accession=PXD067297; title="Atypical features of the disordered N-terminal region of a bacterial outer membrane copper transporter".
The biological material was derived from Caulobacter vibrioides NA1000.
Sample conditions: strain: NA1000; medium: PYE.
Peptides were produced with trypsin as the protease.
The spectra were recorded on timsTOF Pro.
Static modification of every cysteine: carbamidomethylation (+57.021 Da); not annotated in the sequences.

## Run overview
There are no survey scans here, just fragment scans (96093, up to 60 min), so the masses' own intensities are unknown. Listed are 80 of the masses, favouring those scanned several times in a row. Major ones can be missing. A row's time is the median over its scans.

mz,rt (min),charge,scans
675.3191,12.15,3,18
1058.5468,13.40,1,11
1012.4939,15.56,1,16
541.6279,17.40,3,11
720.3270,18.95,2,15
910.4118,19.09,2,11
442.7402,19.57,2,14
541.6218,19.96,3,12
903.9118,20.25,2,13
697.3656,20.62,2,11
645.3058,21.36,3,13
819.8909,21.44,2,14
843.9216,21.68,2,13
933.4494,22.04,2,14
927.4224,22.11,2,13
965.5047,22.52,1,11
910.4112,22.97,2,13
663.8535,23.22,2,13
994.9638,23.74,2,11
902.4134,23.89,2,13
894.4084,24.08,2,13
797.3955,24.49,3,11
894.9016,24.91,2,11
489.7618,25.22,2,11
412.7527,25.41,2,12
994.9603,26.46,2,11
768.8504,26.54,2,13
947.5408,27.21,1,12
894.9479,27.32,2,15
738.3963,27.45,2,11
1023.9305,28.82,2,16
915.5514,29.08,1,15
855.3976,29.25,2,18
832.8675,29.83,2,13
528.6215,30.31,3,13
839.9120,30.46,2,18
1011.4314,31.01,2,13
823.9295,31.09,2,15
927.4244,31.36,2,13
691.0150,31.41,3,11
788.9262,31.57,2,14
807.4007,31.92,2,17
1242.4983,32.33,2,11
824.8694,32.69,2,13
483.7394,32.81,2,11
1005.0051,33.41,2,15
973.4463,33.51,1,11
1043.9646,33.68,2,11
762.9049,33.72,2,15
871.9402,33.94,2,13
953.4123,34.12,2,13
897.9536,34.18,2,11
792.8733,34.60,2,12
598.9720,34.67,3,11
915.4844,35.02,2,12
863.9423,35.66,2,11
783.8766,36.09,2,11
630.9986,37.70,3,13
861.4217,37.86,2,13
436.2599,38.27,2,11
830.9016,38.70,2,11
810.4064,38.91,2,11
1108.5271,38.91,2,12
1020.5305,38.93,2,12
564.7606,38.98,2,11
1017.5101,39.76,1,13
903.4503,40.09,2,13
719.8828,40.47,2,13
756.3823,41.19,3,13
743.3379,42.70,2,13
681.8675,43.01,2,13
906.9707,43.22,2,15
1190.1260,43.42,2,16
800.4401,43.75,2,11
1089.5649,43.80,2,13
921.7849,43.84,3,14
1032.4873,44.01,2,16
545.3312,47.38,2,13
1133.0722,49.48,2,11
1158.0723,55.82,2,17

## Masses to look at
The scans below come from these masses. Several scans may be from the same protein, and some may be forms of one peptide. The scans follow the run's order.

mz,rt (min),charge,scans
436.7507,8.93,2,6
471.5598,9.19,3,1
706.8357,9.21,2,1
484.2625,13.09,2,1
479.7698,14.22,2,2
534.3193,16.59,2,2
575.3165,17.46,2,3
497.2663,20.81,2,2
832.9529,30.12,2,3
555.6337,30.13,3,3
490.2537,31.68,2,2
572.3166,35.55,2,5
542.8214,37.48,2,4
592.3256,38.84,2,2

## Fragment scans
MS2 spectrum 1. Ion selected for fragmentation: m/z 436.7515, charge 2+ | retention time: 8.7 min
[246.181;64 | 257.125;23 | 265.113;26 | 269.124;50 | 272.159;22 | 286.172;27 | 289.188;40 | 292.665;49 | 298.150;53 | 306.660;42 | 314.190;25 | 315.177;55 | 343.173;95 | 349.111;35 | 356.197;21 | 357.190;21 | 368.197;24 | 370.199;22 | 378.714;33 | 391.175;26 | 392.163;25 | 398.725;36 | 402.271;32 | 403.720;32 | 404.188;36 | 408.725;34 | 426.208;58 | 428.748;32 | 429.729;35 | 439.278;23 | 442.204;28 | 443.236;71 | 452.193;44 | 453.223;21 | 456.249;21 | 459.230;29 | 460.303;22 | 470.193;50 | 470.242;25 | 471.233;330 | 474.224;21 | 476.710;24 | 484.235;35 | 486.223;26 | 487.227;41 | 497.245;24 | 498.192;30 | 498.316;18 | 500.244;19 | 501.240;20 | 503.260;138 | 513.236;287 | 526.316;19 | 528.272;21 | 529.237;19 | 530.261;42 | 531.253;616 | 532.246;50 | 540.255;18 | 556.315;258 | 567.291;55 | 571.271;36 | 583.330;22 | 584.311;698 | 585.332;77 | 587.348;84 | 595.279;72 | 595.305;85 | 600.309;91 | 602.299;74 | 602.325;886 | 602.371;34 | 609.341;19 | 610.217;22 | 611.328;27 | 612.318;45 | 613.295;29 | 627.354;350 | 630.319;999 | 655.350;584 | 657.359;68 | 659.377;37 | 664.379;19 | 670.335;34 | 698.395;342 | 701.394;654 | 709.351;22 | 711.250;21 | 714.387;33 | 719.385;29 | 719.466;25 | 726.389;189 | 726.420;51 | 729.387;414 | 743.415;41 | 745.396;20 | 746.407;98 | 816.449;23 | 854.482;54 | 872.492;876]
Likeliest peptide: ERANLAAK
Probability correct: 0.98
Source protein: Peptide chain release factor 2 (prfB, B8GWM3)
What each peak is: 269.124 = b2-NH3 | 272.159 = y3-NH3 | 289.188 = y3 | 292.665 = b5++ | 357.190 = b3 | 402.271 = y4 | 443.236 = a4 | 453.223 = b4-H2O | 471.233 = b4 | 567.291 = b5-NH3 | 584.311 = b5 | 587.348 = y6 | 627.354 = a6 | 655.350 = b6 | 698.395 = a7 | 709.351 = b7-NH3 | 726.389 = b7 | 726.420 = y7-NH3 | 872.492 = parent

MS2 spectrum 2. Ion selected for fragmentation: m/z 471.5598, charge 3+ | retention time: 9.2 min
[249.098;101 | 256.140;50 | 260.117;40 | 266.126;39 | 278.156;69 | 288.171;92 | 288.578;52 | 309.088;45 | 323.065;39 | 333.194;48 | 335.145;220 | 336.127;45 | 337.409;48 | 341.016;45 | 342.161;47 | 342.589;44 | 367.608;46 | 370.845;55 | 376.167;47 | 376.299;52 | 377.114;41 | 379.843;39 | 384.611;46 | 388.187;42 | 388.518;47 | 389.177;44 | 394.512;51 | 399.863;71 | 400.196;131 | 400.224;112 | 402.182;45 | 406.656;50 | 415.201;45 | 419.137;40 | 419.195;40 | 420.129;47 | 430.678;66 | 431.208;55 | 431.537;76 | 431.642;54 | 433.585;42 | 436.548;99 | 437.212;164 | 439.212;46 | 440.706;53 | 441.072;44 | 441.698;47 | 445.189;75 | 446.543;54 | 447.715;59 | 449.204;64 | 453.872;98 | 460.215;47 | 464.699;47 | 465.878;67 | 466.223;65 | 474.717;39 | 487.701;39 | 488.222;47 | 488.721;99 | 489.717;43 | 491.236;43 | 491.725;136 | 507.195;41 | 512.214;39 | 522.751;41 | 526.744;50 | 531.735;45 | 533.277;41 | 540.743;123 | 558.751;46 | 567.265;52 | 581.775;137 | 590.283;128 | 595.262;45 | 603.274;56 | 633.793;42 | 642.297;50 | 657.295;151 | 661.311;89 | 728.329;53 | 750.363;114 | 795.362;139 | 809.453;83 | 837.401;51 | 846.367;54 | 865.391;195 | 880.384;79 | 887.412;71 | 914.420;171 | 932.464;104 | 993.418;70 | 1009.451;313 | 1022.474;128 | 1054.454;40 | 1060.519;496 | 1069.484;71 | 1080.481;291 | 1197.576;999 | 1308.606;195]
Likeliest peptide: SQHQNREEAWK
Probability correct: 0.99
Source protein: Peptide chain release factor 2 (prfB, B8GWM3)
What each peak is: 333.194 = y2 | 335.145 = b3-H2O | 336.127 = b3-NH3 | 399.863 = y9+++ | 400.196 = int NRE | 440.706 = b7++ | 465.878 = parent-NH3+++ | 531.735 = b9-H2O++ | 533.277 = y4 | 540.743 = b9++ | 567.265 = a5 | 590.283 = y9-H2O++ | 595.262 = b5 | 633.793 = b10++ | 932.464 = y7 | 1009.451 = b8 | 1060.519 = y8 | 1080.481 = b9 | 1197.576 = y9 | 1308.606 = y10-NH3

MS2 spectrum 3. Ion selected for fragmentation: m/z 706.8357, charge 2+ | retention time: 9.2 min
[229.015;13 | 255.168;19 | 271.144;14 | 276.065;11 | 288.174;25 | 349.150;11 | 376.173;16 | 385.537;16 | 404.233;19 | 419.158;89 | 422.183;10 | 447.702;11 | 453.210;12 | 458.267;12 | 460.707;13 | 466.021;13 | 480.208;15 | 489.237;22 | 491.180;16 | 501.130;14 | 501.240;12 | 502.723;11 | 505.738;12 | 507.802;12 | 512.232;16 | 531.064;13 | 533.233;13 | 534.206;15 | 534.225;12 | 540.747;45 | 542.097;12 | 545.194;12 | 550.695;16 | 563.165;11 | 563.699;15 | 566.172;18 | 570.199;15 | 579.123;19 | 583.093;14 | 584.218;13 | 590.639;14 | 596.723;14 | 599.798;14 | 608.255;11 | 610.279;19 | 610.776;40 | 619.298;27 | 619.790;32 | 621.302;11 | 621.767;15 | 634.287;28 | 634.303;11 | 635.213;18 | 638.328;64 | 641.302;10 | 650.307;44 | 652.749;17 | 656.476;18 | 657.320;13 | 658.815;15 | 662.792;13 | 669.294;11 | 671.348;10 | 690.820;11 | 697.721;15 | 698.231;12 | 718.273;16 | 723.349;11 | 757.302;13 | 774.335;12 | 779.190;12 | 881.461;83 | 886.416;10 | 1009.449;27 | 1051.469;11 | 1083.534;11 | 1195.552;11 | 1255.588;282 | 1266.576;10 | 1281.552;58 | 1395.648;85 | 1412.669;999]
Likeliest peptide: SQHQNREEAWK
Probability correct: 0.90
Source protein: Peptide chain release factor 2 (prfB, B8GWM3)
What each peak is: 404.233 = y3 | 540.747 = b9++ | 1009.449 = b8 | 1266.576 = b10 | 1412.669 = parent

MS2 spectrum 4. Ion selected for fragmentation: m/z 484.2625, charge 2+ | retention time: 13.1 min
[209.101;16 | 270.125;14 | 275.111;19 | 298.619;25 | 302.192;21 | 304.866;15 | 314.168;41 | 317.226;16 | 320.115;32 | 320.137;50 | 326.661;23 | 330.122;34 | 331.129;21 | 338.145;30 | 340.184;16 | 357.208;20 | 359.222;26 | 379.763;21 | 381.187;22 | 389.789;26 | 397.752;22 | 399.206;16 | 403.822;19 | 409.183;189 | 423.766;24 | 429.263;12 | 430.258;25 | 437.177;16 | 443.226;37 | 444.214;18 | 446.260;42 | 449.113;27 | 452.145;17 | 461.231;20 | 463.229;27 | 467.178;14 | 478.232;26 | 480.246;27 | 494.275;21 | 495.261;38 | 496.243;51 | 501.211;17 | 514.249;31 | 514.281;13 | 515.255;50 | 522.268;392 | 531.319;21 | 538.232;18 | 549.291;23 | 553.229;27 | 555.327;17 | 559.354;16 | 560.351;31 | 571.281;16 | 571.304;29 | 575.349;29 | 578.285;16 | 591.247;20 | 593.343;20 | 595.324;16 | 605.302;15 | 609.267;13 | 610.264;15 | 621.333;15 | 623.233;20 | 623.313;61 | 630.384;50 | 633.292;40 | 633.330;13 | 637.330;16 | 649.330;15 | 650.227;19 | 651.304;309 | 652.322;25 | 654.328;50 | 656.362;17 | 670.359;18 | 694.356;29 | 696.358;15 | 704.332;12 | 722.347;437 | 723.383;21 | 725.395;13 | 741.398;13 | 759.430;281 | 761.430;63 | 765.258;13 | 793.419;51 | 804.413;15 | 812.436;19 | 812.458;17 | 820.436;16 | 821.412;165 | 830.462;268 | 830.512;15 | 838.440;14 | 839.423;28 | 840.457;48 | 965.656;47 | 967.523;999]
Likeliest peptide: HAEAIEAVK
Probability correct: 0.99
Source protein: GntR-family transcriptional regulator (CCNA_03244, A0A0H3CBW0)
What each peak is: 209.101 = b2 | 320.137 = b3-H2O | 338.145 = b3 | 381.187 = a4 | 409.183 = b4 | 446.260 = y4 | 494.275 = a5 | 522.268 = b5 | 559.354 = y5 | 623.313 = a6 | 630.384 = y6 | 633.292 = b6-H2O | 651.304 = b6 | 694.356 = a7 | 704.332 = b7-H2O | 722.347 = b7 | 759.430 = y7 | 793.419 = a8 | 812.458 = y8-H2O | 821.412 = b8 | 830.462 = y8 | 967.523 = parent

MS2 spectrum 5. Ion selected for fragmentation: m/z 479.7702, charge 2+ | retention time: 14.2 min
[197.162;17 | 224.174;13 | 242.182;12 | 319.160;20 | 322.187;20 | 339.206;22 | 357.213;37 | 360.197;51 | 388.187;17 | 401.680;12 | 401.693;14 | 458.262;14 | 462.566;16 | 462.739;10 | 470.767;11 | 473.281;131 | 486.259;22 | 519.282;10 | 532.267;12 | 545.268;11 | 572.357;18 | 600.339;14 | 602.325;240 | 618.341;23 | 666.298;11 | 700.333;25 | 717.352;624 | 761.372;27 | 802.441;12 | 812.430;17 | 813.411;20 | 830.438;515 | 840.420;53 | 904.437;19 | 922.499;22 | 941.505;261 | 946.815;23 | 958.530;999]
Likeliest peptide: KLDELNAR
Probability correct: 0.99
Source protein: Peptide chain release factor 2 (prfB, B8GWM3)
What each peak is: 224.174 = b2-H2O | 242.182 = b2 | 339.206 = b3-H2O | 357.213 = b3 | 360.197 = y3 | 458.262 = a4 | 470.767 = parent-H2O++ | 473.281 = y4 | 486.259 = b4 | 602.325 = y5 | 700.333 = y6-NH3 | 717.352 = y6 | 812.430 = y7-H2O | 813.411 = y7-NH3 | 830.438 = y7 | 958.530 = parent

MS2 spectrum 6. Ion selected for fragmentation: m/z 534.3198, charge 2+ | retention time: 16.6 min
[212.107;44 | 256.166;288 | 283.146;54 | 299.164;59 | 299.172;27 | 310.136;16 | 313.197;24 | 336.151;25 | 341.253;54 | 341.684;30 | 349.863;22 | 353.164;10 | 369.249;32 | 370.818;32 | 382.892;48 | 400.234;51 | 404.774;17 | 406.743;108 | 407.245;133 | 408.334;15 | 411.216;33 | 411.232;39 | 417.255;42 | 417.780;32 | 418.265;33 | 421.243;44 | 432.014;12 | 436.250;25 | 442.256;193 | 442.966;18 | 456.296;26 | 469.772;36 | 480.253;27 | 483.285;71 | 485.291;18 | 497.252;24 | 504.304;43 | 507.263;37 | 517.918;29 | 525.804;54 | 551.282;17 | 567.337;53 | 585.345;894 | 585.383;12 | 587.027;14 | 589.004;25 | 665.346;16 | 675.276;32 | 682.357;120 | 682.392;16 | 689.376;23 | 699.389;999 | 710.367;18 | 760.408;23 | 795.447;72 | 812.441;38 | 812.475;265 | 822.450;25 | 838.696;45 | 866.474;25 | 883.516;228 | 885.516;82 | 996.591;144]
Likeliest peptide: ALAINPANKR
Probability correct: 0.99
Source protein: GntR-family transcriptional regulator (CCNA_03244, A0A0H3CBW0)
What each peak is: 256.166 = b3 | 299.172 = int AIN | 341.253 = a4 | 341.684 = y6-NH3++ | 369.249 = b4 | 400.234 = y3-NH3 | 406.743 = y7++ | 411.232 = int PANK | 417.255 = y3 | 442.256 = y8++ | 483.285 = b5 | 525.804 = parent-NH3++ | 585.345 = y5 | 682.357 = y6-NH3 | 699.389 = y6 | 795.447 = y7-NH3 | 812.475 = y7 | 866.474 = y8-NH3 | 883.516 = y8 | 996.591 = y9

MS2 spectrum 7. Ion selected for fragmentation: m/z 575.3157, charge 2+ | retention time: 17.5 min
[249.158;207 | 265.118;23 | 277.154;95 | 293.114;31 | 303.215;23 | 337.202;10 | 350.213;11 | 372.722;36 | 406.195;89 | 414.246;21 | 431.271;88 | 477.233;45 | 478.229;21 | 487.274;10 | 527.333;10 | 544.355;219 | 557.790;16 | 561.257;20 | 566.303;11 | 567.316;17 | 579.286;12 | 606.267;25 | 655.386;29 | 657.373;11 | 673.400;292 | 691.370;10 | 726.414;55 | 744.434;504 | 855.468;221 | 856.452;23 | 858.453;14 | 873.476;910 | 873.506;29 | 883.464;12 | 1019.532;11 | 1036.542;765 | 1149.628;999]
Likeliest peptide: LYEAELQKR
Probability correct: 0.99
Source protein: Peptide chain release factor 2 (prfB, B8GWM3)
What each peak is: 249.158 = a2 | 265.118 = int YE-CO | 277.154 = b2 | 293.114 = int YE | 303.215 = y2 | 337.202 = y5++ | 372.722 = y6++ | 406.195 = b3 | 414.246 = y3-NH3 | 431.271 = y3 | 477.233 = b4 | 527.333 = y4-NH3 | 544.355 = y4 | 655.386 = y5-H2O | 673.400 = y5 | 744.434 = y6 | 855.468 = y7-H2O | 856.452 = y7-NH3 | 873.476 = y7 | 1036.542 = y8 | 1149.628 = parent

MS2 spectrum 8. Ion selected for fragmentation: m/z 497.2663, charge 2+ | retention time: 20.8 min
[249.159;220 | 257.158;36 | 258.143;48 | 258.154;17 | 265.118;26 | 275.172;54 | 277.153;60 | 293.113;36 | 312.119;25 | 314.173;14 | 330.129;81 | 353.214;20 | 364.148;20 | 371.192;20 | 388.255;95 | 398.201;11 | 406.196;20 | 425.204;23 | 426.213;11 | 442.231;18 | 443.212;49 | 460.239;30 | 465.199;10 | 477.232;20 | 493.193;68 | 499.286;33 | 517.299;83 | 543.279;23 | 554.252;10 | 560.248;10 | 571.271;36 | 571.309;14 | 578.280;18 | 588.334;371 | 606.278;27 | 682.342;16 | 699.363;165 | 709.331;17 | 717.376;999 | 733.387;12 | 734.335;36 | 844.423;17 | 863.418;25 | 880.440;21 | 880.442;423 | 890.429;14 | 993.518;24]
Against scan 7, this peptide measures about 156.10 Da lighter. The peaks in common include that scan's b2, b3 and b4. Moved by the same mass: that scan's y3 to 275.172 (y2 here), y4 to 388.255 (y3 here), y5 to 517.299 (y4 here), y6 to 588.334 (y5 here), y7 to 717.376 (y6 here).
Likeliest peptide: LYEAELQK
Probability correct: 0.99
Source protein: Peptide chain release factor 2 (prfB, B8GWM3)
What each peak is: 249.159 = a2 | 257.158 = y2-H2O | 258.143 = y2-NH3 | 265.118 = int YE-CO | 275.172 = y2 | 277.153 = b2 | 293.113 = int YE | 312.119 = int EAE-H2O | 314.173 = int AEL | 330.129 = int EAE | 364.148 = int YEA | 371.192 = int ELQ | 388.255 = y3 | 406.196 = b3 | 442.231 = int AELQ | 443.212 = int EAEL | 477.232 = b4 | 493.193 = int YEAE | 499.286 = y4-H2O | 517.299 = y4 | 571.309 = y5-NH3 | 578.280 = a5 | 588.334 = y5 | 606.278 = b5 | 699.363 = y6-H2O | 717.376 = y6 | 863.418 = y7-NH3 | 880.442 = y7 | 993.518 = parent

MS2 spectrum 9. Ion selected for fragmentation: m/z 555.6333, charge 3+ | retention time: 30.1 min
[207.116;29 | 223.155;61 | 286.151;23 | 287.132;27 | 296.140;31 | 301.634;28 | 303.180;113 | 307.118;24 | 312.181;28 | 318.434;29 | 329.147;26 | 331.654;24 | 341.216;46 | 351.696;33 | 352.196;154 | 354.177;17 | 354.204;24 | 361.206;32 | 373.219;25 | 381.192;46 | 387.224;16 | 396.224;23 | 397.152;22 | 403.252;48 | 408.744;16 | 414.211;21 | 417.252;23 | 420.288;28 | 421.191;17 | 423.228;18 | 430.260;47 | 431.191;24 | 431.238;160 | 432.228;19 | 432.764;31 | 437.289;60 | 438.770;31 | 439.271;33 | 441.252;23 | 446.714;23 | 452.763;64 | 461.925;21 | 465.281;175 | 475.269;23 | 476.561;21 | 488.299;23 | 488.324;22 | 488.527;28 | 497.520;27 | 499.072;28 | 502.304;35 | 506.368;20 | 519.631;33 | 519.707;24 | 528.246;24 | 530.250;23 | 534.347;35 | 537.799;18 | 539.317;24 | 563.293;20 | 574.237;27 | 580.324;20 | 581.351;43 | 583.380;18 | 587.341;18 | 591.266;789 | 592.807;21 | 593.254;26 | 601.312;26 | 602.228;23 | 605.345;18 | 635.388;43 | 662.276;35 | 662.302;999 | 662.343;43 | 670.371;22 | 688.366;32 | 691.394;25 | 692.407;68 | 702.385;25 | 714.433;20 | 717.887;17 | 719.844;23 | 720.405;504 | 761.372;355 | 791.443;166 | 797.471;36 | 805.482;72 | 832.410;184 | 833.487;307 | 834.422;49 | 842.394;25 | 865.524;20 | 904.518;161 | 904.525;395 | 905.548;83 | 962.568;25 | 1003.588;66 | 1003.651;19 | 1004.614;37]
Likeliest peptide: LTHIPTGIAVACQAGR
Probability correct: 0.99
Source protein: Peptide chain release factor 2 (prfB, B8GWM3)
What each peak is: 286.151 = y3-NH3 | 296.140 = y5++ | 303.180 = y3 | 331.654 = y6++ | 341.216 = int GIAV | 351.696 = b7-H2O++ | 352.196 = b3 | 381.192 = y7++ | 414.211 = y4-NH3 | 417.252 = b8++ | 431.238 = y4 | 437.289 = a4 | 452.763 = b9++ | 465.281 = b4 | 502.304 = b10++ | 539.317 = int PTGIAV | 574.237 = y5-NH3 | 591.266 = y5 | 662.302 = y6 | 692.407 = a7 | 702.385 = b7-H2O | 720.405 = b7 | 761.372 = y7 | 832.410 = y8 | 833.487 = b8 | 904.525 = b9 | 1003.588 = b10

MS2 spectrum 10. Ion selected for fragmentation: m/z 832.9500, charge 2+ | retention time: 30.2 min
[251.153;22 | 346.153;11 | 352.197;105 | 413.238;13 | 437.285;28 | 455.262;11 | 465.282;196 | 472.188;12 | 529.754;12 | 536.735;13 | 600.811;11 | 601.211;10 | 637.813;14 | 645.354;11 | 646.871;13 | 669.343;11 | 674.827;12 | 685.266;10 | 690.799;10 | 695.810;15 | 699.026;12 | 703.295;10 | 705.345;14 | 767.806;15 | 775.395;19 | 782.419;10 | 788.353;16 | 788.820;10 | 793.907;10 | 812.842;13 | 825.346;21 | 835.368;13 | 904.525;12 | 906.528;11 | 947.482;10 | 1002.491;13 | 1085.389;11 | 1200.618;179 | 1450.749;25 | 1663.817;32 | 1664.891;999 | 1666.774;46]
Same neutral mass as scan 9, in a different charge state and at about the same time. Recurring here: scan 9's b3, b4 and b9.
Likeliest peptide: LTHIPTGIAVACQAGR
Probability correct: 0.90
Source protein: Peptide chain release factor 2 (prfB, B8GWM3)
What each peak is: 352.197 = b3 | 437.285 = a4 | 465.282 = b4 | 600.811 = y12++ | 904.525 = b9 | 1200.618 = y12 | 1450.749 = y14 | 1664.891 = parent

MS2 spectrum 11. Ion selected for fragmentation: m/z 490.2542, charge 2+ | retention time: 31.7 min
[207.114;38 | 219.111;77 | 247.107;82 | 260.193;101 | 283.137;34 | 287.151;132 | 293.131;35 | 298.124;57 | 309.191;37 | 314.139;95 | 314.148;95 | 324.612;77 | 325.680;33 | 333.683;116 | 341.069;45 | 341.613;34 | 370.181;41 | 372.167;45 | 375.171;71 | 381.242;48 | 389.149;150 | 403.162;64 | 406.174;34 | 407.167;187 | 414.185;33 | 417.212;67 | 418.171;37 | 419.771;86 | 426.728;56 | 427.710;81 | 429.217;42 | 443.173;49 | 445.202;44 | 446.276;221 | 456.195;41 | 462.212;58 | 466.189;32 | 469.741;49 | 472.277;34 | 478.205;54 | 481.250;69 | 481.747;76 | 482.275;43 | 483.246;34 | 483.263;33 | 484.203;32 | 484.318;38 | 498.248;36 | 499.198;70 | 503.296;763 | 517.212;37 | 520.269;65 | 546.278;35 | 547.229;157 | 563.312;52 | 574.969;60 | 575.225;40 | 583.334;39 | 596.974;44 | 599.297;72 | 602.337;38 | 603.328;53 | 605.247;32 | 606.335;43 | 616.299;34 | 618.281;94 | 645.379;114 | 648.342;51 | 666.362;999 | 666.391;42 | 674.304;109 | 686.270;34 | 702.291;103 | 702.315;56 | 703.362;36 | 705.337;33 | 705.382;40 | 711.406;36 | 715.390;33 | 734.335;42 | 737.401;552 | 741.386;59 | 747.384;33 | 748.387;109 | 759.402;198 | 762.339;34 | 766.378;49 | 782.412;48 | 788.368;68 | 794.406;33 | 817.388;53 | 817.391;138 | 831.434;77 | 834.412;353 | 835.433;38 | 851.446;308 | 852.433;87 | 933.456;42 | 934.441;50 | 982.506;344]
Likeliest peptide: GANAYGWLK
Probability correct: 0.99
Source protein: Peptide chain release factor 2 (prfB, B8GWM3)
What each peak is: 260.193 = y2 | 314.148 = b4 | 333.683 = y5++ | 406.174 = int NAYG | 446.276 = y3 | 478.205 = int AYGW | 481.250 = parent-H2O++ | 481.747 = parent-NH3++ | 503.296 = y4 | 517.212 = b6-NH3 | 666.362 = y5 | 702.291 = b7-H2O | 737.401 = y6 | 834.412 = y7-NH3 | 851.446 = y7

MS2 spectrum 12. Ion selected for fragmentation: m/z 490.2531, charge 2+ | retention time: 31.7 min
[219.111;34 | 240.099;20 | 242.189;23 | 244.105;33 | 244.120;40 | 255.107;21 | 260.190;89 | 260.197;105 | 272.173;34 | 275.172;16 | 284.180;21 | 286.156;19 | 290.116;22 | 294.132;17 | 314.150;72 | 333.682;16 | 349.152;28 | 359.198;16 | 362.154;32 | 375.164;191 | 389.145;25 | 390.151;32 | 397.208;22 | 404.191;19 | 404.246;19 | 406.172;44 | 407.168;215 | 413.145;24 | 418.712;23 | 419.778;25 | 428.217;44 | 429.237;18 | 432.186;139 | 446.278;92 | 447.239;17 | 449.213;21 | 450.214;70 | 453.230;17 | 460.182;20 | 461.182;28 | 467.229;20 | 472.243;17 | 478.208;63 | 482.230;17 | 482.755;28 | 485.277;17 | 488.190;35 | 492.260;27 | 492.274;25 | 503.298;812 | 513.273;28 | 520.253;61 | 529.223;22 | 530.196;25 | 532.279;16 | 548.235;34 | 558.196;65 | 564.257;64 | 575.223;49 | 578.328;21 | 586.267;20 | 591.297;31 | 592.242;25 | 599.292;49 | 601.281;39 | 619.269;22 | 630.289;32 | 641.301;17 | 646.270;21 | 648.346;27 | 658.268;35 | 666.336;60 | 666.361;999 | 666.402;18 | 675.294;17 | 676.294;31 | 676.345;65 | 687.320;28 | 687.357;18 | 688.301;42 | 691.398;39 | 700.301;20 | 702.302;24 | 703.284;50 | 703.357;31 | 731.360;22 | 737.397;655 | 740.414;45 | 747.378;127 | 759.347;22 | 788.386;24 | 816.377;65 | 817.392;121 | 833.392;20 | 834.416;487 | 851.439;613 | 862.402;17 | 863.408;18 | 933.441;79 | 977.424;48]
The same precursor as scan 11 and at about the same time. Shared peaks include that scan's b4, y2, y3, y4, y5, y5++, y6 and y7.
Likeliest peptide: GANAYGWLK
Probability correct: 0.99
Source protein: Peptide chain release factor 2 (prfB, B8GWM3)
What each peak is: 260.197 = y2 | 314.150 = b4 | 333.682 = y5++ | 349.152 = int NAY | 406.172 = int NAYG | 407.168 = int YGW | 446.278 = y3 | 453.230 = y8-NH3++ | 460.182 = b5-NH3 | 478.208 = int AYGW | 503.298 = y4 | 520.253 = int YGWL | 666.361 = y5 | 702.302 = b7-H2O | 703.284 = b7-NH3 | 737.397 = y6 | 816.377 = b8-NH3 | 833.392 = b8 | 834.416 = y7-NH3 | 851.439 = y7

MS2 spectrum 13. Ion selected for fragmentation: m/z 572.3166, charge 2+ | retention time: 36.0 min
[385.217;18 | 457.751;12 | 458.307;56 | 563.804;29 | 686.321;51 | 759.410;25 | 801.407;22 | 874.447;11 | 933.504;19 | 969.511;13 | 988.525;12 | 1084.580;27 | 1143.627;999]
Likeliest peptide: RLDWDVALR
Probability correct: 0.99
Source protein: a variant or close relative of Peptide chain release factor 2 (prfB, B8GWM3)
What each peak is: 385.217 = b3 | 458.307 = y4 | 563.804 = parent-NH3++ | 686.321 = b5 | 759.410 = y6 | 969.511 = b8 | 1143.627 = parent

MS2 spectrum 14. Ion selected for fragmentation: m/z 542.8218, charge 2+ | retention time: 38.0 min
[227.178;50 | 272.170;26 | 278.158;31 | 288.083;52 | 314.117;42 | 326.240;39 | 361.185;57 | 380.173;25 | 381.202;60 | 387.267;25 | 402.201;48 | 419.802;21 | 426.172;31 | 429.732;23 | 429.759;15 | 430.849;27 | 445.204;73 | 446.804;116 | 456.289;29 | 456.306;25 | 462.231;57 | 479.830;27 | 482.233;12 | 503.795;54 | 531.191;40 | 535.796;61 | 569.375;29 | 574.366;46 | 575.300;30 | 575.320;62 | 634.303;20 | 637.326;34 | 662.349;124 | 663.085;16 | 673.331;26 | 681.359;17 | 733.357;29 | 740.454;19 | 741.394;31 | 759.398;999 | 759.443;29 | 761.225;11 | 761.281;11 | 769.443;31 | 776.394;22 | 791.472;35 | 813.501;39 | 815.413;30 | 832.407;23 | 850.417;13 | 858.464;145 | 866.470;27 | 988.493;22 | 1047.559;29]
Likeliest peptide: LLVPSLTADR
Probability correct: 0.99
Source protein: GntR-family transcriptional regulator (CCNA_03244, A0A0H3CBW0)
What each peak is: 227.178 = b2 | 326.240 = b3 | 361.185 = y3 | 429.732 = y8++ | 445.204 = y4-NH3 | 462.231 = y4 | 575.320 = y5 | 662.349 = y6 | 741.394 = y7-H2O | 759.398 = y7 | 858.464 = y8

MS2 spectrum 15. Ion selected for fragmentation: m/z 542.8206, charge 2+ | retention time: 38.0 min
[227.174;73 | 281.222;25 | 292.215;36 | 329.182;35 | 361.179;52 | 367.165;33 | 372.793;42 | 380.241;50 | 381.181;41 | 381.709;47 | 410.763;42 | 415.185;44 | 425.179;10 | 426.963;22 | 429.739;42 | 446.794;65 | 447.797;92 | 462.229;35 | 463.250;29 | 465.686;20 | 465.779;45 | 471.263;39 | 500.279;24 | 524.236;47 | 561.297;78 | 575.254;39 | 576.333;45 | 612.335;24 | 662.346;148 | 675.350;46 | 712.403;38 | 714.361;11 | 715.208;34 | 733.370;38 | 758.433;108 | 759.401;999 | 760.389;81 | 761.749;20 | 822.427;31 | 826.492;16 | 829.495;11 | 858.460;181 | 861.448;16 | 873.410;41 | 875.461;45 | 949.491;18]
Same precursor as scan 14 and at about the same time. Recurring here: that scan's b2, y3, y4, y6, y7, y8 and y8++.
Likeliest peptide: LLVPSLTADR
Probability correct: 0.99
Source protein: GntR-family transcriptional regulator (CCNA_03244, A0A0H3CBW0)
What each peak is: 227.174 = b2 | 361.179 = y3 | 429.739 = y8++ | 462.229 = y4 | 662.346 = y6 | 759.401 = y7 | 858.460 = y8

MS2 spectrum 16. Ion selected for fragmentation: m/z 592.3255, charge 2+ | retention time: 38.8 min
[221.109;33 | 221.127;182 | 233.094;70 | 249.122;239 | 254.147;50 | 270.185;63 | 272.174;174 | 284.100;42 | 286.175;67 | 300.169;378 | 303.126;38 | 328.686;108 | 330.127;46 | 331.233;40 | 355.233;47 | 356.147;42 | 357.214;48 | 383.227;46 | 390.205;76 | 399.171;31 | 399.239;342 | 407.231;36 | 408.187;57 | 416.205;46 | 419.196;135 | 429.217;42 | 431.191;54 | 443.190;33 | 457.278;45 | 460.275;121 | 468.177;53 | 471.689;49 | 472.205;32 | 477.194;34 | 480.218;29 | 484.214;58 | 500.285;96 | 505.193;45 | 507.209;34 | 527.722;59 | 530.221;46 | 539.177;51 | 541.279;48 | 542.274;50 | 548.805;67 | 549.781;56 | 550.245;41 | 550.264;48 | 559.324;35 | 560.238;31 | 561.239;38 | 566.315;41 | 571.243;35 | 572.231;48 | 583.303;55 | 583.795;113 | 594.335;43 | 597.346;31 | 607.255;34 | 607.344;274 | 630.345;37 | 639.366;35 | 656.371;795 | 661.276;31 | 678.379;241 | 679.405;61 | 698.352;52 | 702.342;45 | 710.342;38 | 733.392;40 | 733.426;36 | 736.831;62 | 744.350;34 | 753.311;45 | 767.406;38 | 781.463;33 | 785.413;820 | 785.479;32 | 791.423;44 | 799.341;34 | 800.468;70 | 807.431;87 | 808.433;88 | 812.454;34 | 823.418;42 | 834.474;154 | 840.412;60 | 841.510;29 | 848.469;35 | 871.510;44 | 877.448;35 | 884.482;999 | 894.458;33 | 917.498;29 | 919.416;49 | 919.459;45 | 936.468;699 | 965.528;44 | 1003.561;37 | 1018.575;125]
Likeliest peptide: LWVEPELAAR
Probability correct: 0.90
Source protein: GntR-family transcriptional regulator (CCNA_03244, A0A0H3CBW0)
What each peak is: 272.174 = a2 | 300.169 = b2 | 328.686 = y6++ | 356.147 = int EPE | 399.239 = b3 | 559.324 = y5 | 656.371 = y6 | 767.406 = y7-H2O | 785.413 = y7 | 884.482 = y8
Apparently also in the isolation window: TFEEAFEAIK, 2+, precursor 592.79. Ions: 249.122 = b2 | 331.233 = y3 | 460.275 = y4 | 507.209 = b4 | 607.344 = y5 | 678.379 = y6 | 936.468 = y8

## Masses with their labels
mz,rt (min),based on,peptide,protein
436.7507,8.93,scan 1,ERANLAAK,prfB
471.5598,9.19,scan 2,SQHQNREEAWK,prfB
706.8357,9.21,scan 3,SQHQNREEAWK,prfB
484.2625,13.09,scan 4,HAEAIEAVK,GntR-family transcriptional regulator (A0A0H3CBW0)
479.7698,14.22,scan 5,KLDELNAR,prfB
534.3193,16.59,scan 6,ALAINPANKR,GntR-family transcriptional regulator (A0A0H3CBW0)
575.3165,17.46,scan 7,LYEAELQKR,prfB
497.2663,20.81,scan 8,LYEAELQK,prfB
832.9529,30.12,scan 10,LTHIPTGIAVACQAGR,prfB
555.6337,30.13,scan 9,LTHIPTGIAVACQAGR,prfB
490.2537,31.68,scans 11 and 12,GANAYGWLK,prfB
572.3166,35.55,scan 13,RLDWDVALR,a variant or close relative of prfB
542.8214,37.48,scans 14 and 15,LLVPSLTADR,GntR-family transcriptional regulator (A0A0H3CBW0)
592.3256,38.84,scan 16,LWVEPELAAR,GntR-family transcriptional regulator (A0A0H3CBW0)

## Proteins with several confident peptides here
- Scans 1, 2, 3, 5, 7, 8, 9, 10, 11, 12 and 13: 8 peptides of Peptide chain release factor 2 (prfB, B8GWM3) or of its close relatives.
- Scans 4, 6, 14, 15 and 16: 4 peptides of GntR-family transcriptional regulator (CCNA_03244, A0A0H3CBW0). These scans cover residues 64-83, 92-101 and 185-193 of its 223 residues.